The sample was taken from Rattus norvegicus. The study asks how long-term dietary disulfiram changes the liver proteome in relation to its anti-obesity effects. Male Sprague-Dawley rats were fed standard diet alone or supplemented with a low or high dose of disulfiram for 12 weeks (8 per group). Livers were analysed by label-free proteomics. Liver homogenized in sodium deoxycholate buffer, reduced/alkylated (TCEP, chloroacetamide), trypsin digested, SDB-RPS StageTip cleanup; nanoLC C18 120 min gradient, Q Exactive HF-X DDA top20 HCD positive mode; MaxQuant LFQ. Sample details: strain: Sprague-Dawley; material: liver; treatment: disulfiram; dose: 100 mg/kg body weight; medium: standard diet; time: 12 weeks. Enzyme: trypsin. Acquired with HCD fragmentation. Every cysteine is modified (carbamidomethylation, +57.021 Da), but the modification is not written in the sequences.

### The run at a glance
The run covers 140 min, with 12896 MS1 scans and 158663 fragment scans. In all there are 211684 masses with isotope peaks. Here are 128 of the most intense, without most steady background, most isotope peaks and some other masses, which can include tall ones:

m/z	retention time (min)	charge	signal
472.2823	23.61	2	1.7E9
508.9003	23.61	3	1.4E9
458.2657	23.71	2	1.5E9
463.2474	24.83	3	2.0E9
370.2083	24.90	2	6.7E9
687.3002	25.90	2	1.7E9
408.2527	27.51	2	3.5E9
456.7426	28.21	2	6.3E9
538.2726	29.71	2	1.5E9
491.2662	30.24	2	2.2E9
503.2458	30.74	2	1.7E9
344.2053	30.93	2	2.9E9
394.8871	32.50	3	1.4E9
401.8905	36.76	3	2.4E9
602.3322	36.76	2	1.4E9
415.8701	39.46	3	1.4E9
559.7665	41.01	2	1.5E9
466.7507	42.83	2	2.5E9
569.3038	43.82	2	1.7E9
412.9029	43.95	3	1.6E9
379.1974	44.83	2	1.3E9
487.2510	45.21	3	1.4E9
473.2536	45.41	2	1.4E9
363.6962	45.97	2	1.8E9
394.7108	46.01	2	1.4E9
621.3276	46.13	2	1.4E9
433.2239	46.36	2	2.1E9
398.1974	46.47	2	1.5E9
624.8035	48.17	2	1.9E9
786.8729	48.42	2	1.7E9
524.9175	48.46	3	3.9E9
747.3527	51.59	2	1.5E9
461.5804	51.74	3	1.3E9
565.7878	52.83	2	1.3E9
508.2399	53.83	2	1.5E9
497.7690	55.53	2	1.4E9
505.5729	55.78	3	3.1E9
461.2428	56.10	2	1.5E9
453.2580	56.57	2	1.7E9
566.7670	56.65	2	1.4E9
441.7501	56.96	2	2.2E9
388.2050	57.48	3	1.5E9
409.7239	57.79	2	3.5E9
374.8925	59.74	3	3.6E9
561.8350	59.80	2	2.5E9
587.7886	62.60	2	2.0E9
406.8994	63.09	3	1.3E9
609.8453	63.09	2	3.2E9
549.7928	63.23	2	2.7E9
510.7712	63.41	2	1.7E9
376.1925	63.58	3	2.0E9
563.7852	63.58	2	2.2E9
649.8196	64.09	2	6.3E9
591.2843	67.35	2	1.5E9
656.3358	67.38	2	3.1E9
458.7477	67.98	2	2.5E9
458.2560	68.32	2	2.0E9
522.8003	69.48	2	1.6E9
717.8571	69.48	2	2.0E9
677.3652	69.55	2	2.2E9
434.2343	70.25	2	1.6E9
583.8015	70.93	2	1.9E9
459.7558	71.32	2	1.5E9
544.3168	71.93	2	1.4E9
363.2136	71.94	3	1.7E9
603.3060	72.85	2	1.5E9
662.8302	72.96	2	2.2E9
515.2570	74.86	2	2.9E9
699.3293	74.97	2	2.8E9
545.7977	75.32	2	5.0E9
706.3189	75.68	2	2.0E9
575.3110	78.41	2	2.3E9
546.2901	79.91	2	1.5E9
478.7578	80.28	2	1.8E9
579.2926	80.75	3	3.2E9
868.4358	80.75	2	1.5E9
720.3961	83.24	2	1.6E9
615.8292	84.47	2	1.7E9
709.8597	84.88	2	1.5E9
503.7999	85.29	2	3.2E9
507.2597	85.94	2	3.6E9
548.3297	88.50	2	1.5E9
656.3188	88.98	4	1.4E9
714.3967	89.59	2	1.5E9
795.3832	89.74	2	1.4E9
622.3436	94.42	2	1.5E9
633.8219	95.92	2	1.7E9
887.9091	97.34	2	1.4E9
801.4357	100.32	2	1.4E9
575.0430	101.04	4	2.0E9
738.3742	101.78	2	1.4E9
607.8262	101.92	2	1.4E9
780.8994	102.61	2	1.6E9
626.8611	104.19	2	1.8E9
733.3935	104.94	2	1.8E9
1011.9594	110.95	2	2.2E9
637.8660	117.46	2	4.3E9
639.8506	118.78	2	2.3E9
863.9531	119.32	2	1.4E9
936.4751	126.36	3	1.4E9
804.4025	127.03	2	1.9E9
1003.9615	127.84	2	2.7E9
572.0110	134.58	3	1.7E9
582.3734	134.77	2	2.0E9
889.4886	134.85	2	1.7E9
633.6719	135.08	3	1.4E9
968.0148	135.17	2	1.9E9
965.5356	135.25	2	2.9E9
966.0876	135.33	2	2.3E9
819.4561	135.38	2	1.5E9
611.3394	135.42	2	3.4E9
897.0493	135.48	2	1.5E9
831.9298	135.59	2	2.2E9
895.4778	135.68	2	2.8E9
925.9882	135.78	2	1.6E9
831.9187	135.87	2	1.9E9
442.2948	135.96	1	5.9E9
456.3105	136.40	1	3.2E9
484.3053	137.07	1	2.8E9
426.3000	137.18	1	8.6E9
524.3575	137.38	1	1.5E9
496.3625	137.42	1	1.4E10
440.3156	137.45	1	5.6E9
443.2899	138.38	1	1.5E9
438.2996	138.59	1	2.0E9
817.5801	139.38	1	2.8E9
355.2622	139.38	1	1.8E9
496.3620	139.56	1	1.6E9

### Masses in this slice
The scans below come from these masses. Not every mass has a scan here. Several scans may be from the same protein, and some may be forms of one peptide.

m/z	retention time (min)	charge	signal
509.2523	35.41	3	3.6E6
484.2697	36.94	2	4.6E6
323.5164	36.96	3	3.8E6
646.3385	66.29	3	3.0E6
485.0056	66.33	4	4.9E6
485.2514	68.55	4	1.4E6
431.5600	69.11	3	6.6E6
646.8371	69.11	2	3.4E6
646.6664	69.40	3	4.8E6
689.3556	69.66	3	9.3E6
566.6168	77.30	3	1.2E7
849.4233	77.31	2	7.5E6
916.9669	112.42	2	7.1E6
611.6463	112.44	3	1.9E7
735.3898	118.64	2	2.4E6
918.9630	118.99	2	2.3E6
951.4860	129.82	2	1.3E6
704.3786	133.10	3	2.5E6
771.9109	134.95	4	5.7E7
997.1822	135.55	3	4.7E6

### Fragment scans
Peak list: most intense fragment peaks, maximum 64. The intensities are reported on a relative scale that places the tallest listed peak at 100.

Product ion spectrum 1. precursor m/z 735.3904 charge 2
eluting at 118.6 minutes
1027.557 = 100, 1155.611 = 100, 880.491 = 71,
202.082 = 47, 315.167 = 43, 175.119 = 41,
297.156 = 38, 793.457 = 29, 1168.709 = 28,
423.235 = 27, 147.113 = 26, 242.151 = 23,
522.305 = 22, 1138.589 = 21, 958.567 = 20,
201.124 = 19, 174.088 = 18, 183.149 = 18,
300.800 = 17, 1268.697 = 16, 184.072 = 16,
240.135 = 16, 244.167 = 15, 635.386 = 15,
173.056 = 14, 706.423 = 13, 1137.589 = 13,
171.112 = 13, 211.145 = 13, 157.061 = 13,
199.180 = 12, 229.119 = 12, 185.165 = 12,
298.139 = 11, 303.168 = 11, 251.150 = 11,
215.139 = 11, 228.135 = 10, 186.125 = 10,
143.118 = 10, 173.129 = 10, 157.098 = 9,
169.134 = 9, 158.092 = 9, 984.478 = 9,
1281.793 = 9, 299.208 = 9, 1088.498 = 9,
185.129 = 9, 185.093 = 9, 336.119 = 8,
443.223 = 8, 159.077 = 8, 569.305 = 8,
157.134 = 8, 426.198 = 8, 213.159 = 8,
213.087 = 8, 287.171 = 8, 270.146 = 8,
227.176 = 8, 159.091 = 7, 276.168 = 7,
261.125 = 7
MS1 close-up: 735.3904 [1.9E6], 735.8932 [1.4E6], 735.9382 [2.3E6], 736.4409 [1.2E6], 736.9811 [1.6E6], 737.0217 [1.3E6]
Ions assigned: 175.119: y1 +R; 276.168: y2 +T; 423.235: y3 +F; 522.305: y4 +V; 635.386: y5 +L; 706.423: y6 +A; 793.457: y7 +S; 880.491: y8 +S; 1027.557: y9 +F; 1155.611: y10 +Q; 1268.697: y11 +I; 202.082: b2 +NS; 315.167: b3 +I; 443.223: b4 +Q; 158.092: y1-NH3; 1138.589: y10-NH3; 569.305: y10-H2O^2+; 184.072: b2-H2O; 297.156: b3-H2O; 298.139: b3-NH3; 426.198: b4-NH3; 174.088: a2; 287.171: a3; 157.134: AL-CO internal; 159.077: SA internal; 173.129: SI-CO internal; 185.129: AL internal; 185.165: LV-CO internal; 201.124: SI internal; 213.159: LV internal; 242.151: IQ internal
Proposed sequence: NSIQFSSALVFTR, secure, 99%

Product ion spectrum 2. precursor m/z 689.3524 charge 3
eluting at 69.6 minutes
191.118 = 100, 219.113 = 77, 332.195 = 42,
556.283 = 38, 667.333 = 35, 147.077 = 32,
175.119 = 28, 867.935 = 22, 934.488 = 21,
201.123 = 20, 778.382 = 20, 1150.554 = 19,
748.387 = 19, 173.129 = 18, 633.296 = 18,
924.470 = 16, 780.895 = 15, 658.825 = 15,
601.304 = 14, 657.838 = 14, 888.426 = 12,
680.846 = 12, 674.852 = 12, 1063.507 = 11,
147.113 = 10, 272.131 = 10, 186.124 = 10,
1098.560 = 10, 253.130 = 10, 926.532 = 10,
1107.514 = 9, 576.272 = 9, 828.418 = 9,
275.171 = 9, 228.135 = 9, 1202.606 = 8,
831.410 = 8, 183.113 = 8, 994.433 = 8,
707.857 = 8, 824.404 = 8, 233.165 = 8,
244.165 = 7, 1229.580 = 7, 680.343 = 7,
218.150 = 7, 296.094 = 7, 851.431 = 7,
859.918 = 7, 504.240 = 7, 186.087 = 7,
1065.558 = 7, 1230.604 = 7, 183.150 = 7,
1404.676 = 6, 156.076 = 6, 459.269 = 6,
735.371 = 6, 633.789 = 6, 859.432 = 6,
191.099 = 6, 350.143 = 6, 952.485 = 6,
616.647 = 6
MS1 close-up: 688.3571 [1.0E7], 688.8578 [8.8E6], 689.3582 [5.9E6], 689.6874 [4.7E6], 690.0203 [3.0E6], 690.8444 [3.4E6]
Ions assigned: 147.077: y1 +Q; 275.171: y2 +K; 504.240: y5 +GN[+0.9840]G; 828.418: y8 +PIN; 1098.560: y10 +NR; 674.852: y12^2+ +HL; 780.895: y14^2+ +PD; 824.404: y15^2+ +S; 924.470: y17^2+ +LS; 616.647: y17^3+; 219.113: b2 +AF; 332.195: b3 +L; 867.935: b16^2+; 859.432: b16-NH3^2+; 191.118: a2; 350.143: PDH internal
Proposed sequence: AFLSSPDHLNRPINGN[+0.9840]GKQ, probable, 95%

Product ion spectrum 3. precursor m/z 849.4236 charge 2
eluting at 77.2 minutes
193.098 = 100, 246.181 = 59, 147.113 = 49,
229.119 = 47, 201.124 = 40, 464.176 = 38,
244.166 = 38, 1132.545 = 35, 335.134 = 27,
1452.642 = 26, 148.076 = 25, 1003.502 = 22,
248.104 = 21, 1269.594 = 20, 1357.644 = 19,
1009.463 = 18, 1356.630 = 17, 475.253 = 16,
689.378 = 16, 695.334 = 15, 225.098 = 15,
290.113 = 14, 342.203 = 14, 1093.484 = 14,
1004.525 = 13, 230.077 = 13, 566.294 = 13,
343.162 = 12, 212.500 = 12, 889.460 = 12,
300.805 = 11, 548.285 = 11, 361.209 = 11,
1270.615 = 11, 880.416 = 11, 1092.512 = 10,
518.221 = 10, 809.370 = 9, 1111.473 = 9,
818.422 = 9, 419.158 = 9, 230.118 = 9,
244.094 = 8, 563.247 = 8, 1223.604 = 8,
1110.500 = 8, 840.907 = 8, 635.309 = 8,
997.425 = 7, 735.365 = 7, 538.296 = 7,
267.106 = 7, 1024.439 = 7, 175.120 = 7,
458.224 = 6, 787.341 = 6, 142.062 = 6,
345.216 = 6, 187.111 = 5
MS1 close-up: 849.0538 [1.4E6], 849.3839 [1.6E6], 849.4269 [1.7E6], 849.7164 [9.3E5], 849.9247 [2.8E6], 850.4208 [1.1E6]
Ions assigned: 147.113: y1 +K; 246.181: y2 +V; 361.209: y3 +D; 475.253: y4 +N; 689.378: y6 +TL; 818.422: y7 +E; 889.460: y8 +A; 1003.502: y9 +N; 1132.545: y10 +E; 1269.594: y11 +H; 635.309: y11^2+; 1356.630: y12 +S; 735.365: y13^2+ +L; 229.119: b2 +DL; 342.203: b3 +L; 566.294: b5 +SH; 695.334: b6 +E; 809.370: b7 +N; 880.416: b8 +A; 1009.463: b9 +E; 1110.500: b10 +T; 1223.604: b11 +L; 1452.642: b13 +ND; 458.224: y4-NH3; 548.285: b5-H2O; 1092.512: b10-H2O; 1093.484: b10-NH3; 201.124: a2; 538.296: a5; 840.907: precursor-NH3^2+; 225.098: SH internal; 230.077: ND internal; 244.094: EN internal; 343.162: LND internal; 1357.644: y12 13C
Proposed sequence: DLLSHENAETLNDVK, secure, 99%

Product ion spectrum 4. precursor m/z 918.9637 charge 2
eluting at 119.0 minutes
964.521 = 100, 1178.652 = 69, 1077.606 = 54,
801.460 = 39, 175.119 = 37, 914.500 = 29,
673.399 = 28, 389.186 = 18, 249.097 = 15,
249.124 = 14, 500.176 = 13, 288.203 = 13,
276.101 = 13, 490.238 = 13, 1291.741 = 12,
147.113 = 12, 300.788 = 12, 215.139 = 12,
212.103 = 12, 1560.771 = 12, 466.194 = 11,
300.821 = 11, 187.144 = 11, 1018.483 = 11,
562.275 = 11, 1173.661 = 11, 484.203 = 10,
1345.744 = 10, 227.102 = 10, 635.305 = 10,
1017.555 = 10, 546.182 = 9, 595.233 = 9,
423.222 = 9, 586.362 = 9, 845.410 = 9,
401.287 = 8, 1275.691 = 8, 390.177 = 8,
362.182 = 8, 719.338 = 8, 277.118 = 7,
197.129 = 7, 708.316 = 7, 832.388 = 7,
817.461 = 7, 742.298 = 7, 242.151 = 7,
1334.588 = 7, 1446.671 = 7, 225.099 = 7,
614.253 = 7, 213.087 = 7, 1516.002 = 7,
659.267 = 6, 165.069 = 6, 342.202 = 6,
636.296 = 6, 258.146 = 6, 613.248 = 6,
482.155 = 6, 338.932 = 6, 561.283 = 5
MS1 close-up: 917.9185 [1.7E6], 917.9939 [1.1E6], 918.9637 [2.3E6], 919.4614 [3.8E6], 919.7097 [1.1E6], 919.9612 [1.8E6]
Ions assigned: 175.119: y1 +R; 288.203: y2 +L; 401.287: y3 +I; 586.362: y5 +NA; 673.399: y6 +S; 801.460: y7 +Q; 964.521: y8 +Y; 1077.606: y9 +L; 1178.652: y10 +T; 1291.741: y11 +L; 277.118: b2 +FE; 546.182: b5 +D[-18.0106]GD; 659.267: b6 +L; 742.298: b7-H2O; 249.124: a2; 187.144: LT-CO internal; 197.129: LT-H2O internal; 215.139: LT internal
Proposed sequence: FED[-18.0106]GDLTLYQSNAILR, uncertain, 45%; alternatively FEDGD[-18.0106]LTLYQSNAILR, uncertain, 45%

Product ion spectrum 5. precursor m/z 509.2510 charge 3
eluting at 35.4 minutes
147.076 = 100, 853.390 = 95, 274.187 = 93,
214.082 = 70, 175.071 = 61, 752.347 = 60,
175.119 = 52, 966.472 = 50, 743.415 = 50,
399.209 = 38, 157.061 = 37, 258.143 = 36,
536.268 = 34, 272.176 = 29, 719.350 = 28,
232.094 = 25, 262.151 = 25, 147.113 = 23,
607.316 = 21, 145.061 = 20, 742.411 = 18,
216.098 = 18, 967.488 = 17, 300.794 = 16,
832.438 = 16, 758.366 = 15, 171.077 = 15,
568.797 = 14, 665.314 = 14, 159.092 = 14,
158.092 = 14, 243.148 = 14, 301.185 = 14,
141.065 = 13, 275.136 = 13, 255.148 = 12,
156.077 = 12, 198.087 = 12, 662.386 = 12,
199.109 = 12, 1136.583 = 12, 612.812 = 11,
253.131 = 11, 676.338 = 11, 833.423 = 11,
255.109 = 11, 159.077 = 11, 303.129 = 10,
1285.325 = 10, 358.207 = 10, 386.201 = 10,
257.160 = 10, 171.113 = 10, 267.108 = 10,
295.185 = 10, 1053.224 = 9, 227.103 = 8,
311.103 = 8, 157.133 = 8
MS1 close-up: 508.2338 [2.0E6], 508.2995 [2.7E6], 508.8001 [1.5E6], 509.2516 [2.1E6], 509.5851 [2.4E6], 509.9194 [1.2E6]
Ions assigned: 175.119: y1 +R; 262.151: y2 +S; 399.209: y3 +H; 536.268: y4 +H; 665.314: y5 +E; 752.347: y6 +S; 853.390: y7 +T; 966.472: y8 +L; 1136.583: y10 +GL; 568.797: y10^2+; 676.338: y13^2+ +GAS; 175.071: b2 +SS; 232.094: b3 +G; 303.129: b4 +A; 158.092: y1-NH3; 157.061: b2-H2O; 214.082: b3-H2O; 147.076: a2; 275.136: a4; 141.065: AS-H2O internal; 145.061: SG internal; 159.077: AS internal; 171.113: GL internal; 198.087: SGA-H2O internal; 216.098: SGA internal; 258.143: SGL internal; 267.108: EH internal
Proposed sequence: SSGASGLLTSEHHSR, secure, 99%

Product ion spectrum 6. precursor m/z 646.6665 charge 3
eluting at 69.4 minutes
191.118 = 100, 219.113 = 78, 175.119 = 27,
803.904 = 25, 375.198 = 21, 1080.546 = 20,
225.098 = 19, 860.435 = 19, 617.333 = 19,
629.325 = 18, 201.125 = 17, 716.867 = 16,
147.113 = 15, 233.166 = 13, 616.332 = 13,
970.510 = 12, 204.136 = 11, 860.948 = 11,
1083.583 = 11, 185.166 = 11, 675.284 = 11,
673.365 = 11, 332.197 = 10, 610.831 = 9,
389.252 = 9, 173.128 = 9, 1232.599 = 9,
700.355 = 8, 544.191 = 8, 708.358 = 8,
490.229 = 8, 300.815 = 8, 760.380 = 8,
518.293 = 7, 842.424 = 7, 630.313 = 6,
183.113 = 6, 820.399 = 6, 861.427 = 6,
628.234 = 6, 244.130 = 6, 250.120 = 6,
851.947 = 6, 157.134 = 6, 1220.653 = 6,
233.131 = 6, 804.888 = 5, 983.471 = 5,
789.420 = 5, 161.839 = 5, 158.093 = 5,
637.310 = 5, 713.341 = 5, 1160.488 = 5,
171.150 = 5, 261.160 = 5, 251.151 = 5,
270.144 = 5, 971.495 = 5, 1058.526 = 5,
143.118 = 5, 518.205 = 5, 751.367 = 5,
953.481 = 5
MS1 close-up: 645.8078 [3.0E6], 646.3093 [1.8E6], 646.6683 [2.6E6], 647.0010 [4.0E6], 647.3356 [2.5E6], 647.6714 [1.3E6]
Against scan 2, the neutral mass is about 128.06 Da lighter. The peaks in common include that scan's b2 and b3. Moved by the same mass, divided by the ion's charge: scan 2's y2 to 147.113 (y1 here), y8 to 700.355 (y7 here), y10 to 970.510 (y9 here), y12^2+ to 610.831 (y11^2+ here), y14^2+ to 716.867 (y13^2+ here).
Ions assigned: 147.113: y1 +K; 204.136: y2 +G; 375.198: y4 +GN; 490.229: y5 +N[+0.9840]; 700.355: y7 +PI; 970.510: y9 +NR; 1083.583: y10 +L; 1220.653: y11 +H; 610.831: y11^2+; 716.867: y13^2+ +PD; 760.380: y14^2+ +S; 803.904: y15^2+ +S; 860.435: y16^2+ +L; 219.113: b2 +AF; 332.197: b3 +L; 953.481: y9-NH3; 708.358: y13-NH3^2+; 751.367: y14-H2O^2+; 191.118: a2; 173.128: LS-CO internal; 183.113: LS-H2O internal; 201.125: LS internal; 233.166: FL-CO internal; 251.151: HL internal; 261.160: FL internal
Proposed sequence: AFLSSPDHLNRPIN[+0.9840]GNGK, secure, 98%

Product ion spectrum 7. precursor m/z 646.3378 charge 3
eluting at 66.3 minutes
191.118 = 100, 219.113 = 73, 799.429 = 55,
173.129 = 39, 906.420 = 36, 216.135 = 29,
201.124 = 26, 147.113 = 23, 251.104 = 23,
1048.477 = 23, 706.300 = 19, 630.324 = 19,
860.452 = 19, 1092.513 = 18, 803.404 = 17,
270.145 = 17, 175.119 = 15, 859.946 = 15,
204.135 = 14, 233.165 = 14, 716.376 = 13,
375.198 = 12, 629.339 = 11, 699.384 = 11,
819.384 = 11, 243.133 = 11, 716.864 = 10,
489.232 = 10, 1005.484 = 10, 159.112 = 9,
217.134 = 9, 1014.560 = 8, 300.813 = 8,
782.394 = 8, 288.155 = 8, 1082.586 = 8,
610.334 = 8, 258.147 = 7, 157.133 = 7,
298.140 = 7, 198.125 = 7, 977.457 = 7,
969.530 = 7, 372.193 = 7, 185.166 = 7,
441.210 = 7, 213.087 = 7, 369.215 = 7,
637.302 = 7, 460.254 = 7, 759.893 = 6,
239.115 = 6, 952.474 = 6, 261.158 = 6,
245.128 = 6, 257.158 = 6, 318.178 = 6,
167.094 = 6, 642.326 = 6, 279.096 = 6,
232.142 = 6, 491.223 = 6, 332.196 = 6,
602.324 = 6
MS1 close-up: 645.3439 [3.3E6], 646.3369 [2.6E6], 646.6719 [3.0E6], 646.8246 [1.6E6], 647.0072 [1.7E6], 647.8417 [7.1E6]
Against scan 6, this peptide measures about 0.99 Da lighter. Recurring here: that scan's b2, b3, y1, y2 and y4. Moved by the same mass, divided by the ion's charge: that scan's y7 to 699.384, y9 to 969.530, y11^2+ to 610.334, y13^2+ to 716.376, y14^2+ to 759.893.
Ions assigned: 147.113: y1 +K; 204.135: y2 +G; 318.178: y3 +N; 375.198: y4 +G; 245.128: y5^2+ +N; 602.324: y6 +I; 699.384: y7 +P; 969.530: y9 +NR; 610.334: y11^2+ +HL; 716.376: y13^2+ +PD; 759.893: y14^2+ +S; 803.404: y15^2+ +S; 859.946: y16^2+ +L; 219.113: b2 +AF; 332.196: b3 +L; 191.118: a2; 270.145: LSS-H2O internal; 288.155: LSS internal; 860.452: y16^2+ 13C
Proposed sequence: AFLSSPDHLNRPINGNGK, secure, 99%

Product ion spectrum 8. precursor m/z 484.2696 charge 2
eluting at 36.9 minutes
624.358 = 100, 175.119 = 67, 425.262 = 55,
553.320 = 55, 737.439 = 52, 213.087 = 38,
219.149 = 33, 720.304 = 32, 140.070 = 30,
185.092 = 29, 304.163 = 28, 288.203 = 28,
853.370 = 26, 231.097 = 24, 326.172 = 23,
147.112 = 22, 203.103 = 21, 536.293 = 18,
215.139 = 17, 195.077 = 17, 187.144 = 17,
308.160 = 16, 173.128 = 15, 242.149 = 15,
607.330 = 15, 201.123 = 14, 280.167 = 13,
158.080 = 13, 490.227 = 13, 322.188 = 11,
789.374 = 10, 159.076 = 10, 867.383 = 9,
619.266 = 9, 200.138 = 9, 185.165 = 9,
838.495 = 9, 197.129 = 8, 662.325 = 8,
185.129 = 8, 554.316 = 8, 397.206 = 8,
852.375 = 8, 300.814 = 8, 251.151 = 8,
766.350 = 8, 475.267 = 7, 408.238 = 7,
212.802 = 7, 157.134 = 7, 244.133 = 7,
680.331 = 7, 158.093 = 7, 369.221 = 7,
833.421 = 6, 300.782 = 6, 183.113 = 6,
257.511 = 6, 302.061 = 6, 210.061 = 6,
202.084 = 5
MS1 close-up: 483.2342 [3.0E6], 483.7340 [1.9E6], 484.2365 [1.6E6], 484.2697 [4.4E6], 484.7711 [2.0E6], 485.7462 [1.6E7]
Ions assigned: 175.119: y1 +R; 288.203: y2 +I; 425.262: y3 +H; 553.320: y4 +Q; 624.358: y5 +A; 737.439: y6 +L; 369.221: y6^2+; 838.495: y7 +T; 231.097: b2 +ET; 680.331: b6; 158.093: y1-NH3; 408.238: y3-NH3; 536.293: y4-NH3; 607.330: y5-NH3; 213.087: b2-H2O; 326.172: b3-H2O; 662.325: b6-H2O; 203.103: a2; 475.267: precursor-H2O^2+; 157.134: LA-CO internal; 185.129: LA internal; 187.144: TL-CO internal; 197.129: TL-H2O internal; 215.139: TL internal; 251.151: HI internal
Proposed sequence: ETLAQHIR, secure, 99%

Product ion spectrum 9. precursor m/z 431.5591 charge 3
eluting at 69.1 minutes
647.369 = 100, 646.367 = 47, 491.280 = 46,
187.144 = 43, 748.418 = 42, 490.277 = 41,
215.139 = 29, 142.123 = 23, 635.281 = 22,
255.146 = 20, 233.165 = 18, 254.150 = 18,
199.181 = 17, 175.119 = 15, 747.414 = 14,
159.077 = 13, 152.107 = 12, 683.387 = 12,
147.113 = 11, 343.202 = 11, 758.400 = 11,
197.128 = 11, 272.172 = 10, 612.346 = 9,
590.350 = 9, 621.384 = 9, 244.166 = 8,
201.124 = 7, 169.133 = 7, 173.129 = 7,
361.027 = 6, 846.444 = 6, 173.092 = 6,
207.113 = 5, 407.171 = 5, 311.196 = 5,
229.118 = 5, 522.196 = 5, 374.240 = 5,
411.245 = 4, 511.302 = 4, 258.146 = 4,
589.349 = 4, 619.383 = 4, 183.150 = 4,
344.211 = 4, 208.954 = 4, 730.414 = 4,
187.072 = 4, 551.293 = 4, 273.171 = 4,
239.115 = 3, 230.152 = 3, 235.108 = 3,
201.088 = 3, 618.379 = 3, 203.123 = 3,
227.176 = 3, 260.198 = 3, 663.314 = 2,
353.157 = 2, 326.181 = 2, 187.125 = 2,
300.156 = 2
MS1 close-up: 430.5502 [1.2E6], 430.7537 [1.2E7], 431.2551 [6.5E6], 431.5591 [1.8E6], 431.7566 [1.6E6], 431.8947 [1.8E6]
Ions assigned: 147.113: y1 +K; 260.198: y2 +I; 374.240: y3 +N; 511.302: y4 +H; 612.346: y5 +T; 683.387: y6 +A; 846.444: y7 +Y; 663.314: b6-H2O; 233.165: a2
Proposed sequence: FLDAYATHNIK, probable, 90%

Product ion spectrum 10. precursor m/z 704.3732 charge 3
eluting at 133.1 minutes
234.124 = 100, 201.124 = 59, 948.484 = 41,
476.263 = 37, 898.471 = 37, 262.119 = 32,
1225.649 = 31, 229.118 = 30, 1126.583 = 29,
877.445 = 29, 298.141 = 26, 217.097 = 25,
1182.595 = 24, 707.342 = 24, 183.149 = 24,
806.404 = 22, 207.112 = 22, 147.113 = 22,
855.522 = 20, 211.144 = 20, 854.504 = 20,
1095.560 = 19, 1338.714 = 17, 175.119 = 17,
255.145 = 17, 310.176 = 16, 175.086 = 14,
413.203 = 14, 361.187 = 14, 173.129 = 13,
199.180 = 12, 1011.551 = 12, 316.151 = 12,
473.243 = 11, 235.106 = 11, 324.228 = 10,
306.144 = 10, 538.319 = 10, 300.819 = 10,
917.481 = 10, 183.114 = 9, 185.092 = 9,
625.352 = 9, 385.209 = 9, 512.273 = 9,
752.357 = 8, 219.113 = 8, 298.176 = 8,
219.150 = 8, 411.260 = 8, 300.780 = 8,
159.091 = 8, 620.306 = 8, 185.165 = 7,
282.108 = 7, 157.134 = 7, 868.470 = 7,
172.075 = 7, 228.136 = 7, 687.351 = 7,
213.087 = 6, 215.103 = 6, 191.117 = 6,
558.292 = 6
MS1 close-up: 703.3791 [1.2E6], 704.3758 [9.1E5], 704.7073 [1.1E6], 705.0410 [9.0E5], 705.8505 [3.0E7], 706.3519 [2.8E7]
Ions assigned: 147.113: y1 +K; 310.176: y2 +Y; 558.292: y4 +TF; 898.471: y7 +PKD; 1011.551: y8 +I; 1126.583: y9 +D; 1225.649: y10 +V; 262.119: b2 +NF; 361.187: b3 +V; 234.124: a2; 298.176: SPI internal; 324.228: PII internal; 411.260: SPII internal; 413.203: DSPI internal; 538.319: PIIVD internal; 752.357: PKDTFY internal
Proposed sequence: NFVDSPIIVDIPKDTFYK, secure, 99%

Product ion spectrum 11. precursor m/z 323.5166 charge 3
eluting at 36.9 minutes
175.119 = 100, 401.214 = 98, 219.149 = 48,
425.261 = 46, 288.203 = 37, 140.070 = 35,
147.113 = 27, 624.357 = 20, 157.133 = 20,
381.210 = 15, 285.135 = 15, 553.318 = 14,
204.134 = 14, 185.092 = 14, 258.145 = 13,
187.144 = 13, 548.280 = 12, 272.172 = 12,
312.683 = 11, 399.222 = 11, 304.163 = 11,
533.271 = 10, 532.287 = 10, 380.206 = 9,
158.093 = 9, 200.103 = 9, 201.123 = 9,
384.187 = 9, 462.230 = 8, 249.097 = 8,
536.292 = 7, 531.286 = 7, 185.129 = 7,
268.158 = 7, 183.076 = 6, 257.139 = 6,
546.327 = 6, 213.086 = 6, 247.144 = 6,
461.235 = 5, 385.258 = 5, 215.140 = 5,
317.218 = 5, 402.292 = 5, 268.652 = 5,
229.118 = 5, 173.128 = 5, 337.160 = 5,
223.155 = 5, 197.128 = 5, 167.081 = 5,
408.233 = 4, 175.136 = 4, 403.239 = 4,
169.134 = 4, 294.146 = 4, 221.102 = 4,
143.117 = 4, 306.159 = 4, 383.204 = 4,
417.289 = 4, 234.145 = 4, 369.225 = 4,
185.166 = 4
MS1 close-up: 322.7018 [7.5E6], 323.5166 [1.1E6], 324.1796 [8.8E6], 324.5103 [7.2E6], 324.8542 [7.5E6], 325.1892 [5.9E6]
Ions assigned: 175.119: y1 +R; 288.203: y2 +I; 425.261: y3 +H; 553.318: y4 +Q; 624.357: y5 +A; 312.683: y5^2+; 369.225: y6^2+ +L; 158.093: y1-NH3; 408.233: y3-NH3; 536.292: y4-NH3; 268.652: y4-NH3^2+; 213.086: b2-H2O; 337.160: AQH internal
Proposed sequence: ETLAQHIR via the M+1 peak, secure, 99%

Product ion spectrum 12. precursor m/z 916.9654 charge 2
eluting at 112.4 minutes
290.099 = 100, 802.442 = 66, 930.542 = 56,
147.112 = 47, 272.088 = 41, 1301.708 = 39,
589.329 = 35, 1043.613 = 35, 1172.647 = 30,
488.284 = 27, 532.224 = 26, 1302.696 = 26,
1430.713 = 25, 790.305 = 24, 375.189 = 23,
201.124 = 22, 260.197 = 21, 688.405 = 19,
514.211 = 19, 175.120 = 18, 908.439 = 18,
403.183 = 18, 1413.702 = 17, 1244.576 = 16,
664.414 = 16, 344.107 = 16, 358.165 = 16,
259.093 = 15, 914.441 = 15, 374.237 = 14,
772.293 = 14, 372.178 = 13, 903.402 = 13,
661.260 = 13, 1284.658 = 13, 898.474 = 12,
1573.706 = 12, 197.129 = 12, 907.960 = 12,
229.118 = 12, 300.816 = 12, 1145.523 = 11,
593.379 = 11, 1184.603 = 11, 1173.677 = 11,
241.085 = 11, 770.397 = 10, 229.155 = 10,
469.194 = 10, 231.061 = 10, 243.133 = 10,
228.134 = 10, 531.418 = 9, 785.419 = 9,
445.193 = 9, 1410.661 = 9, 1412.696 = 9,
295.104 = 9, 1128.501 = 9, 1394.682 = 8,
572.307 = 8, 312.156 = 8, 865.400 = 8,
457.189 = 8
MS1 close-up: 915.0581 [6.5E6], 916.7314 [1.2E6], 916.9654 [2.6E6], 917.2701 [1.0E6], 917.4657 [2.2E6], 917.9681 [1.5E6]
Ions assigned: 147.112: y1 +K; 260.197: y2 +L; 374.237: y3 +N; 488.284: y4 +N; 589.329: y5 +T; 688.405: y6 +V; 802.442: y7 +N; 930.542: y8 +K; 1043.613: y9 +L; 1172.647: y10 +E; 1301.708: y11 +E; 290.099: b3 +SSD; 403.183: b4 +L; 532.224: b5 +E; 661.260: b6 +E; 790.305: b7 +E; 903.402: b8 +L; 1145.523: b10 +KN; 1244.576: b11 +V; 1573.706: b14 +TNN; 572.307: y5-NH3; 785.419: y7-NH3; 1284.658: y11-NH3; 1413.702: y12-NH3; 272.088: b3-H2O; 514.211: b5-H2O; 772.293: b7-H2O; 1128.501: b10-NH3; 375.189: a4; 907.960: precursor-H2O^2+; 908.439: precursor-NH3^2+; 201.124: VT internal; 228.134: NL internal; 229.118: DL internal; 243.133: LE internal; 259.093: EE internal; 372.178: LEE internal; 445.193: SDLE internal
Proposed sequence: SSDLEEELKNVTNNLK, secure, 99%

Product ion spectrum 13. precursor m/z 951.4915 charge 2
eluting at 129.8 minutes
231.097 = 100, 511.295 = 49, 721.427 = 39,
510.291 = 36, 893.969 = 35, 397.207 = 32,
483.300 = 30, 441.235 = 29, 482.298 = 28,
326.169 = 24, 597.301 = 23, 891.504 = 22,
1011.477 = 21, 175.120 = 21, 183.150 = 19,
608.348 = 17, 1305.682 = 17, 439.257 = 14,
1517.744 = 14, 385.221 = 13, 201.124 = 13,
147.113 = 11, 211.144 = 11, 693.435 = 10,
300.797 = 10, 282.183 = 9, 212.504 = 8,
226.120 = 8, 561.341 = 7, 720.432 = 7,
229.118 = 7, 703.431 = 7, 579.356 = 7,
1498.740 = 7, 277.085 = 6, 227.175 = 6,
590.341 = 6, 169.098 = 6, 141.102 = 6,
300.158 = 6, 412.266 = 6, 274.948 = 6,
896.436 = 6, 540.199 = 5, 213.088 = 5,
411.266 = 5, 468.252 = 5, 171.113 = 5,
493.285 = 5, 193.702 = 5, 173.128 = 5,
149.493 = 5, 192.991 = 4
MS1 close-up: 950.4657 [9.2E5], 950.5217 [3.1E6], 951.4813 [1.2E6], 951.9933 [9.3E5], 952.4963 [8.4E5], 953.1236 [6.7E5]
Ions assigned: 175.120: y1 +R; 891.504: y7; 1305.682: y11; 1517.744: y13 +PD; 893.969: y15^2+ +LR; 229.118: b2 +DL; 385.221: b3 +R; 597.301: b5 +PD; 896.436: b8 +EVA; 1011.477: b9 +D; 1498.740: b13; 201.124: a2
Proposed sequence: DLRPDEVADLFQVTQR, secure, 99%

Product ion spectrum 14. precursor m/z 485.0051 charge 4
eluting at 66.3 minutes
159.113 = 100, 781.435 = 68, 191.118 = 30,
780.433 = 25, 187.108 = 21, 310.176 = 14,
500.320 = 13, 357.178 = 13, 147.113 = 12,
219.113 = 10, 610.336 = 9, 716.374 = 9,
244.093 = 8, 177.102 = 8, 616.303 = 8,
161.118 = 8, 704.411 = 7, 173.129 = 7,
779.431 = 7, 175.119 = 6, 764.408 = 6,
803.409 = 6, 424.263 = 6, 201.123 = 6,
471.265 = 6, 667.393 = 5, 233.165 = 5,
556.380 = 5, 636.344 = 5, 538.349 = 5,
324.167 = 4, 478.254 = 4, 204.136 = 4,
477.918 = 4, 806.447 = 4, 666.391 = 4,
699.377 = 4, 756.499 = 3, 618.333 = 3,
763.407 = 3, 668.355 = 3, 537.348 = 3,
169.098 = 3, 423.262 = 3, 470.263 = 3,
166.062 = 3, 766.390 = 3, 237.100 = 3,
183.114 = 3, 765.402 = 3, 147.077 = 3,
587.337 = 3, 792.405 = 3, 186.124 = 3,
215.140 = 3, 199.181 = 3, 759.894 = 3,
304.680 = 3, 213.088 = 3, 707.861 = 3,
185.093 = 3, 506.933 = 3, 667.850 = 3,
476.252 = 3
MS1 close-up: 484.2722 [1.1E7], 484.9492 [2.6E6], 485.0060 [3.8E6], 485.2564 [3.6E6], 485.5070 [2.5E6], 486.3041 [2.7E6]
The same neutral mass as scan 7, in a different charge state and at about the same time. Shared peaks include scan 7's b2, y1, y2, y7, y11^2+, y13^2+, y14^2+ and y15^2+.
Ions assigned: 147.113: y1 +K; 204.136: y2 +G; 699.377: y7; 610.336: y11^2+; 667.850: y12^2+ +D; 716.374: y13^2+ +P; 477.918: y13^3+; 759.894: y14^2+ +S; 506.933: y14^3+; 803.409: y15^2+ +S; 219.113: b2 +AF; 668.355: b12^2+; 186.124: y2-H2O; 187.108: y2-NH3; 707.861: y13-NH3^2+; 191.118: a2; 478.254: y13^3+ 13C
Proposed sequence: AFLSSPDHLNRPINGNGK, secure, 99%

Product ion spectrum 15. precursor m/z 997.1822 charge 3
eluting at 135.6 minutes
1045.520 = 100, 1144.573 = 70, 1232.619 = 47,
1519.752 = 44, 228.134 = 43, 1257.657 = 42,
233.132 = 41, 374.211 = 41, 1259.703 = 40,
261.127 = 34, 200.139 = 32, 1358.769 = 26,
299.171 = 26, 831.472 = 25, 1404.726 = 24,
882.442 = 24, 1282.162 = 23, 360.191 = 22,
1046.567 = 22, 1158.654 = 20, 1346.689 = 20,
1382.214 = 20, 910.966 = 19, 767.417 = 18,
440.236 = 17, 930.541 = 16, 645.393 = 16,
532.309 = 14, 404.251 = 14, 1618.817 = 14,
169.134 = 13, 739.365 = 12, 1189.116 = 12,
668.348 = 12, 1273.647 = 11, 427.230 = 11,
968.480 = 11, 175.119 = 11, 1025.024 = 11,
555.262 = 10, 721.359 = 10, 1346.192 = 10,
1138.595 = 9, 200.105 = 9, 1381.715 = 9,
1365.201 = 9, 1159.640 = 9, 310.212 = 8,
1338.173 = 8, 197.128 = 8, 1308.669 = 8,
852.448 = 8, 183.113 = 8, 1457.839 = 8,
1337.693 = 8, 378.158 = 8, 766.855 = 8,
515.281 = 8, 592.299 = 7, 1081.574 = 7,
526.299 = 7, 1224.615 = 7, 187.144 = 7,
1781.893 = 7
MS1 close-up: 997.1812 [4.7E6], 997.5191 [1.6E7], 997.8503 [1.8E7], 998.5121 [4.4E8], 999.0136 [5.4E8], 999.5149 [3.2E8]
Ions assigned: 404.251: y4; 532.309: y5 +Q; 645.393: y6 +L; 831.472: y7 +W; 930.541: y8 +V; 1158.654: y10 +ID; 1259.703: y11 +T; 1358.769: y12 +V; 1457.839: y13 +V; 1308.669: y23^2+; 1365.201: y24^2+ +L; 261.127: b2 +M[+15.9949]L; 374.211: b3 +L; 766.855: b13^2+; 515.281: y5-NH3; 197.128: b2-CH4SO; 310.212: b3-CH4SO; 233.132: a2; 299.171: LQG internal
Proposed sequence: M[+15.9949]LLADQGQSWKEEVVTIDVWLQGSLK, probable, 90%

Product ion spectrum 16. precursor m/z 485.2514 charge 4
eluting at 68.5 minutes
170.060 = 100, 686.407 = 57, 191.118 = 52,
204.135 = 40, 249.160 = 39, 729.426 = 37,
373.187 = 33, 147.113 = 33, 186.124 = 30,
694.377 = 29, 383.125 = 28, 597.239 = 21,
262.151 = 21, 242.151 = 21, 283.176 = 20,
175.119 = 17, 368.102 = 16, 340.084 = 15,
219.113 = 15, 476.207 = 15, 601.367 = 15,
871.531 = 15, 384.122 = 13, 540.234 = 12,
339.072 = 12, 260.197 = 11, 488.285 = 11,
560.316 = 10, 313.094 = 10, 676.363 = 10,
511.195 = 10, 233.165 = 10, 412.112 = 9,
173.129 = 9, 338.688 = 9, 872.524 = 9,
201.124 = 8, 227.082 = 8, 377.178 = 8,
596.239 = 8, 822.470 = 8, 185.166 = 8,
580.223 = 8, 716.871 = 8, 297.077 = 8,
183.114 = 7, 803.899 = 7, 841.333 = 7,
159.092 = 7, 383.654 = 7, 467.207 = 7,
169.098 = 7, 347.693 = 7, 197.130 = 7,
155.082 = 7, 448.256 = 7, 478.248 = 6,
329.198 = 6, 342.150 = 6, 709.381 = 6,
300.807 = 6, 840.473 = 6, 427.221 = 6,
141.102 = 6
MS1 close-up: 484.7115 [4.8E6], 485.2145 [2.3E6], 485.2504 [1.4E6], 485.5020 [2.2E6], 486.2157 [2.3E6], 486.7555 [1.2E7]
Ions assigned: 147.113: y1 +K; 204.135: y2 +G; 716.871: y13^2+; 478.248: y13^3+; 803.899: y15^2+ +SS; 219.113: b2 +AF; 186.124: y2-H2O; 191.118: a2
Proposed sequence: AFLSSPDHLNRPINGN[+0.9840]GK, uncertain, 40%; alternatively AFLSSPDHLNRPIN[+0.9840]GNGK, outside chance, 10%; alternatively something else, uncertain, 50%

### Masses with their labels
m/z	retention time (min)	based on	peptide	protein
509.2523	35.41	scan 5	SSGASGLLTSEHHSR	Pde3b
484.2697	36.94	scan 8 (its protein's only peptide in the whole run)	ETLAQHIR	Ggt5 (rests on one peptide)
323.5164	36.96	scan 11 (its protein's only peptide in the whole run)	ETLAQHIR via the M+1 peak	Ggt5 (rests on one peptide)
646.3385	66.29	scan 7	AFLSSPDHLNRPINGNGK	Gstp1
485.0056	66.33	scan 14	AFLSSPDHLNRPINGNGK	Gstp1
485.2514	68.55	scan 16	AFLSSPDHLNRPINGN[+0.9840]GK (only a guess)	Gstp1, if the peptide is right
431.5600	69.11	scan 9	FLDAYATHNIK	Gba1
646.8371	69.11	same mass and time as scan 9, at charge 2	FLDAYATHNIK	Gba1
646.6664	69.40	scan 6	AFLSSPDHLNRPIN[+0.9840]GNGK	Gstp1
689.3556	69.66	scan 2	AFLSSPDHLNRPINGN[+0.9840]GKQ	Gstp1
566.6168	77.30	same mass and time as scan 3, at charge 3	DLLSHENAETLNDVK	Mcu
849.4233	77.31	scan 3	DLLSHENAETLNDVK	Mcu
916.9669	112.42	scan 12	SSDLEEELKNVTNNLK	Tpm4
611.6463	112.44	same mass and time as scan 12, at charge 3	SSDLEEELKNVTNNLK	Tpm4
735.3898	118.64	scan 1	NSIQFSSALVFTR	Glmp
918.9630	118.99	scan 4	FED[-18.0106]GDLTLYQSNAILR (site uncertain)	Gstp1
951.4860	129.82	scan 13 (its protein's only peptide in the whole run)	DLRPDEVADLFQVTQR	Fhit (rests on one peptide)
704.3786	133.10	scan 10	NFVDSPIIVDIPKDTFYK	Gba1
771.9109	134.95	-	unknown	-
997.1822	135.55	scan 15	M[+15.9949]LLADQGQSWKEEVVTIDVWLQGSLK	Gstp1

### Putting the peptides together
- Scans 2, 4, 6, 7, 14 and 15: 4 peptides of Glutathione S-transferase P (Gstp1, P04906). These scans cover residues 20-45, 56-71 and 192-210 of its 210 residues. Scan 16 may belong here too.
- Scans 9 and 10: 2 peptides of Glucosylceramidase (Gba1, B2RYC9). These scans cover residues 235-245 and 414-431 of its 515 residues.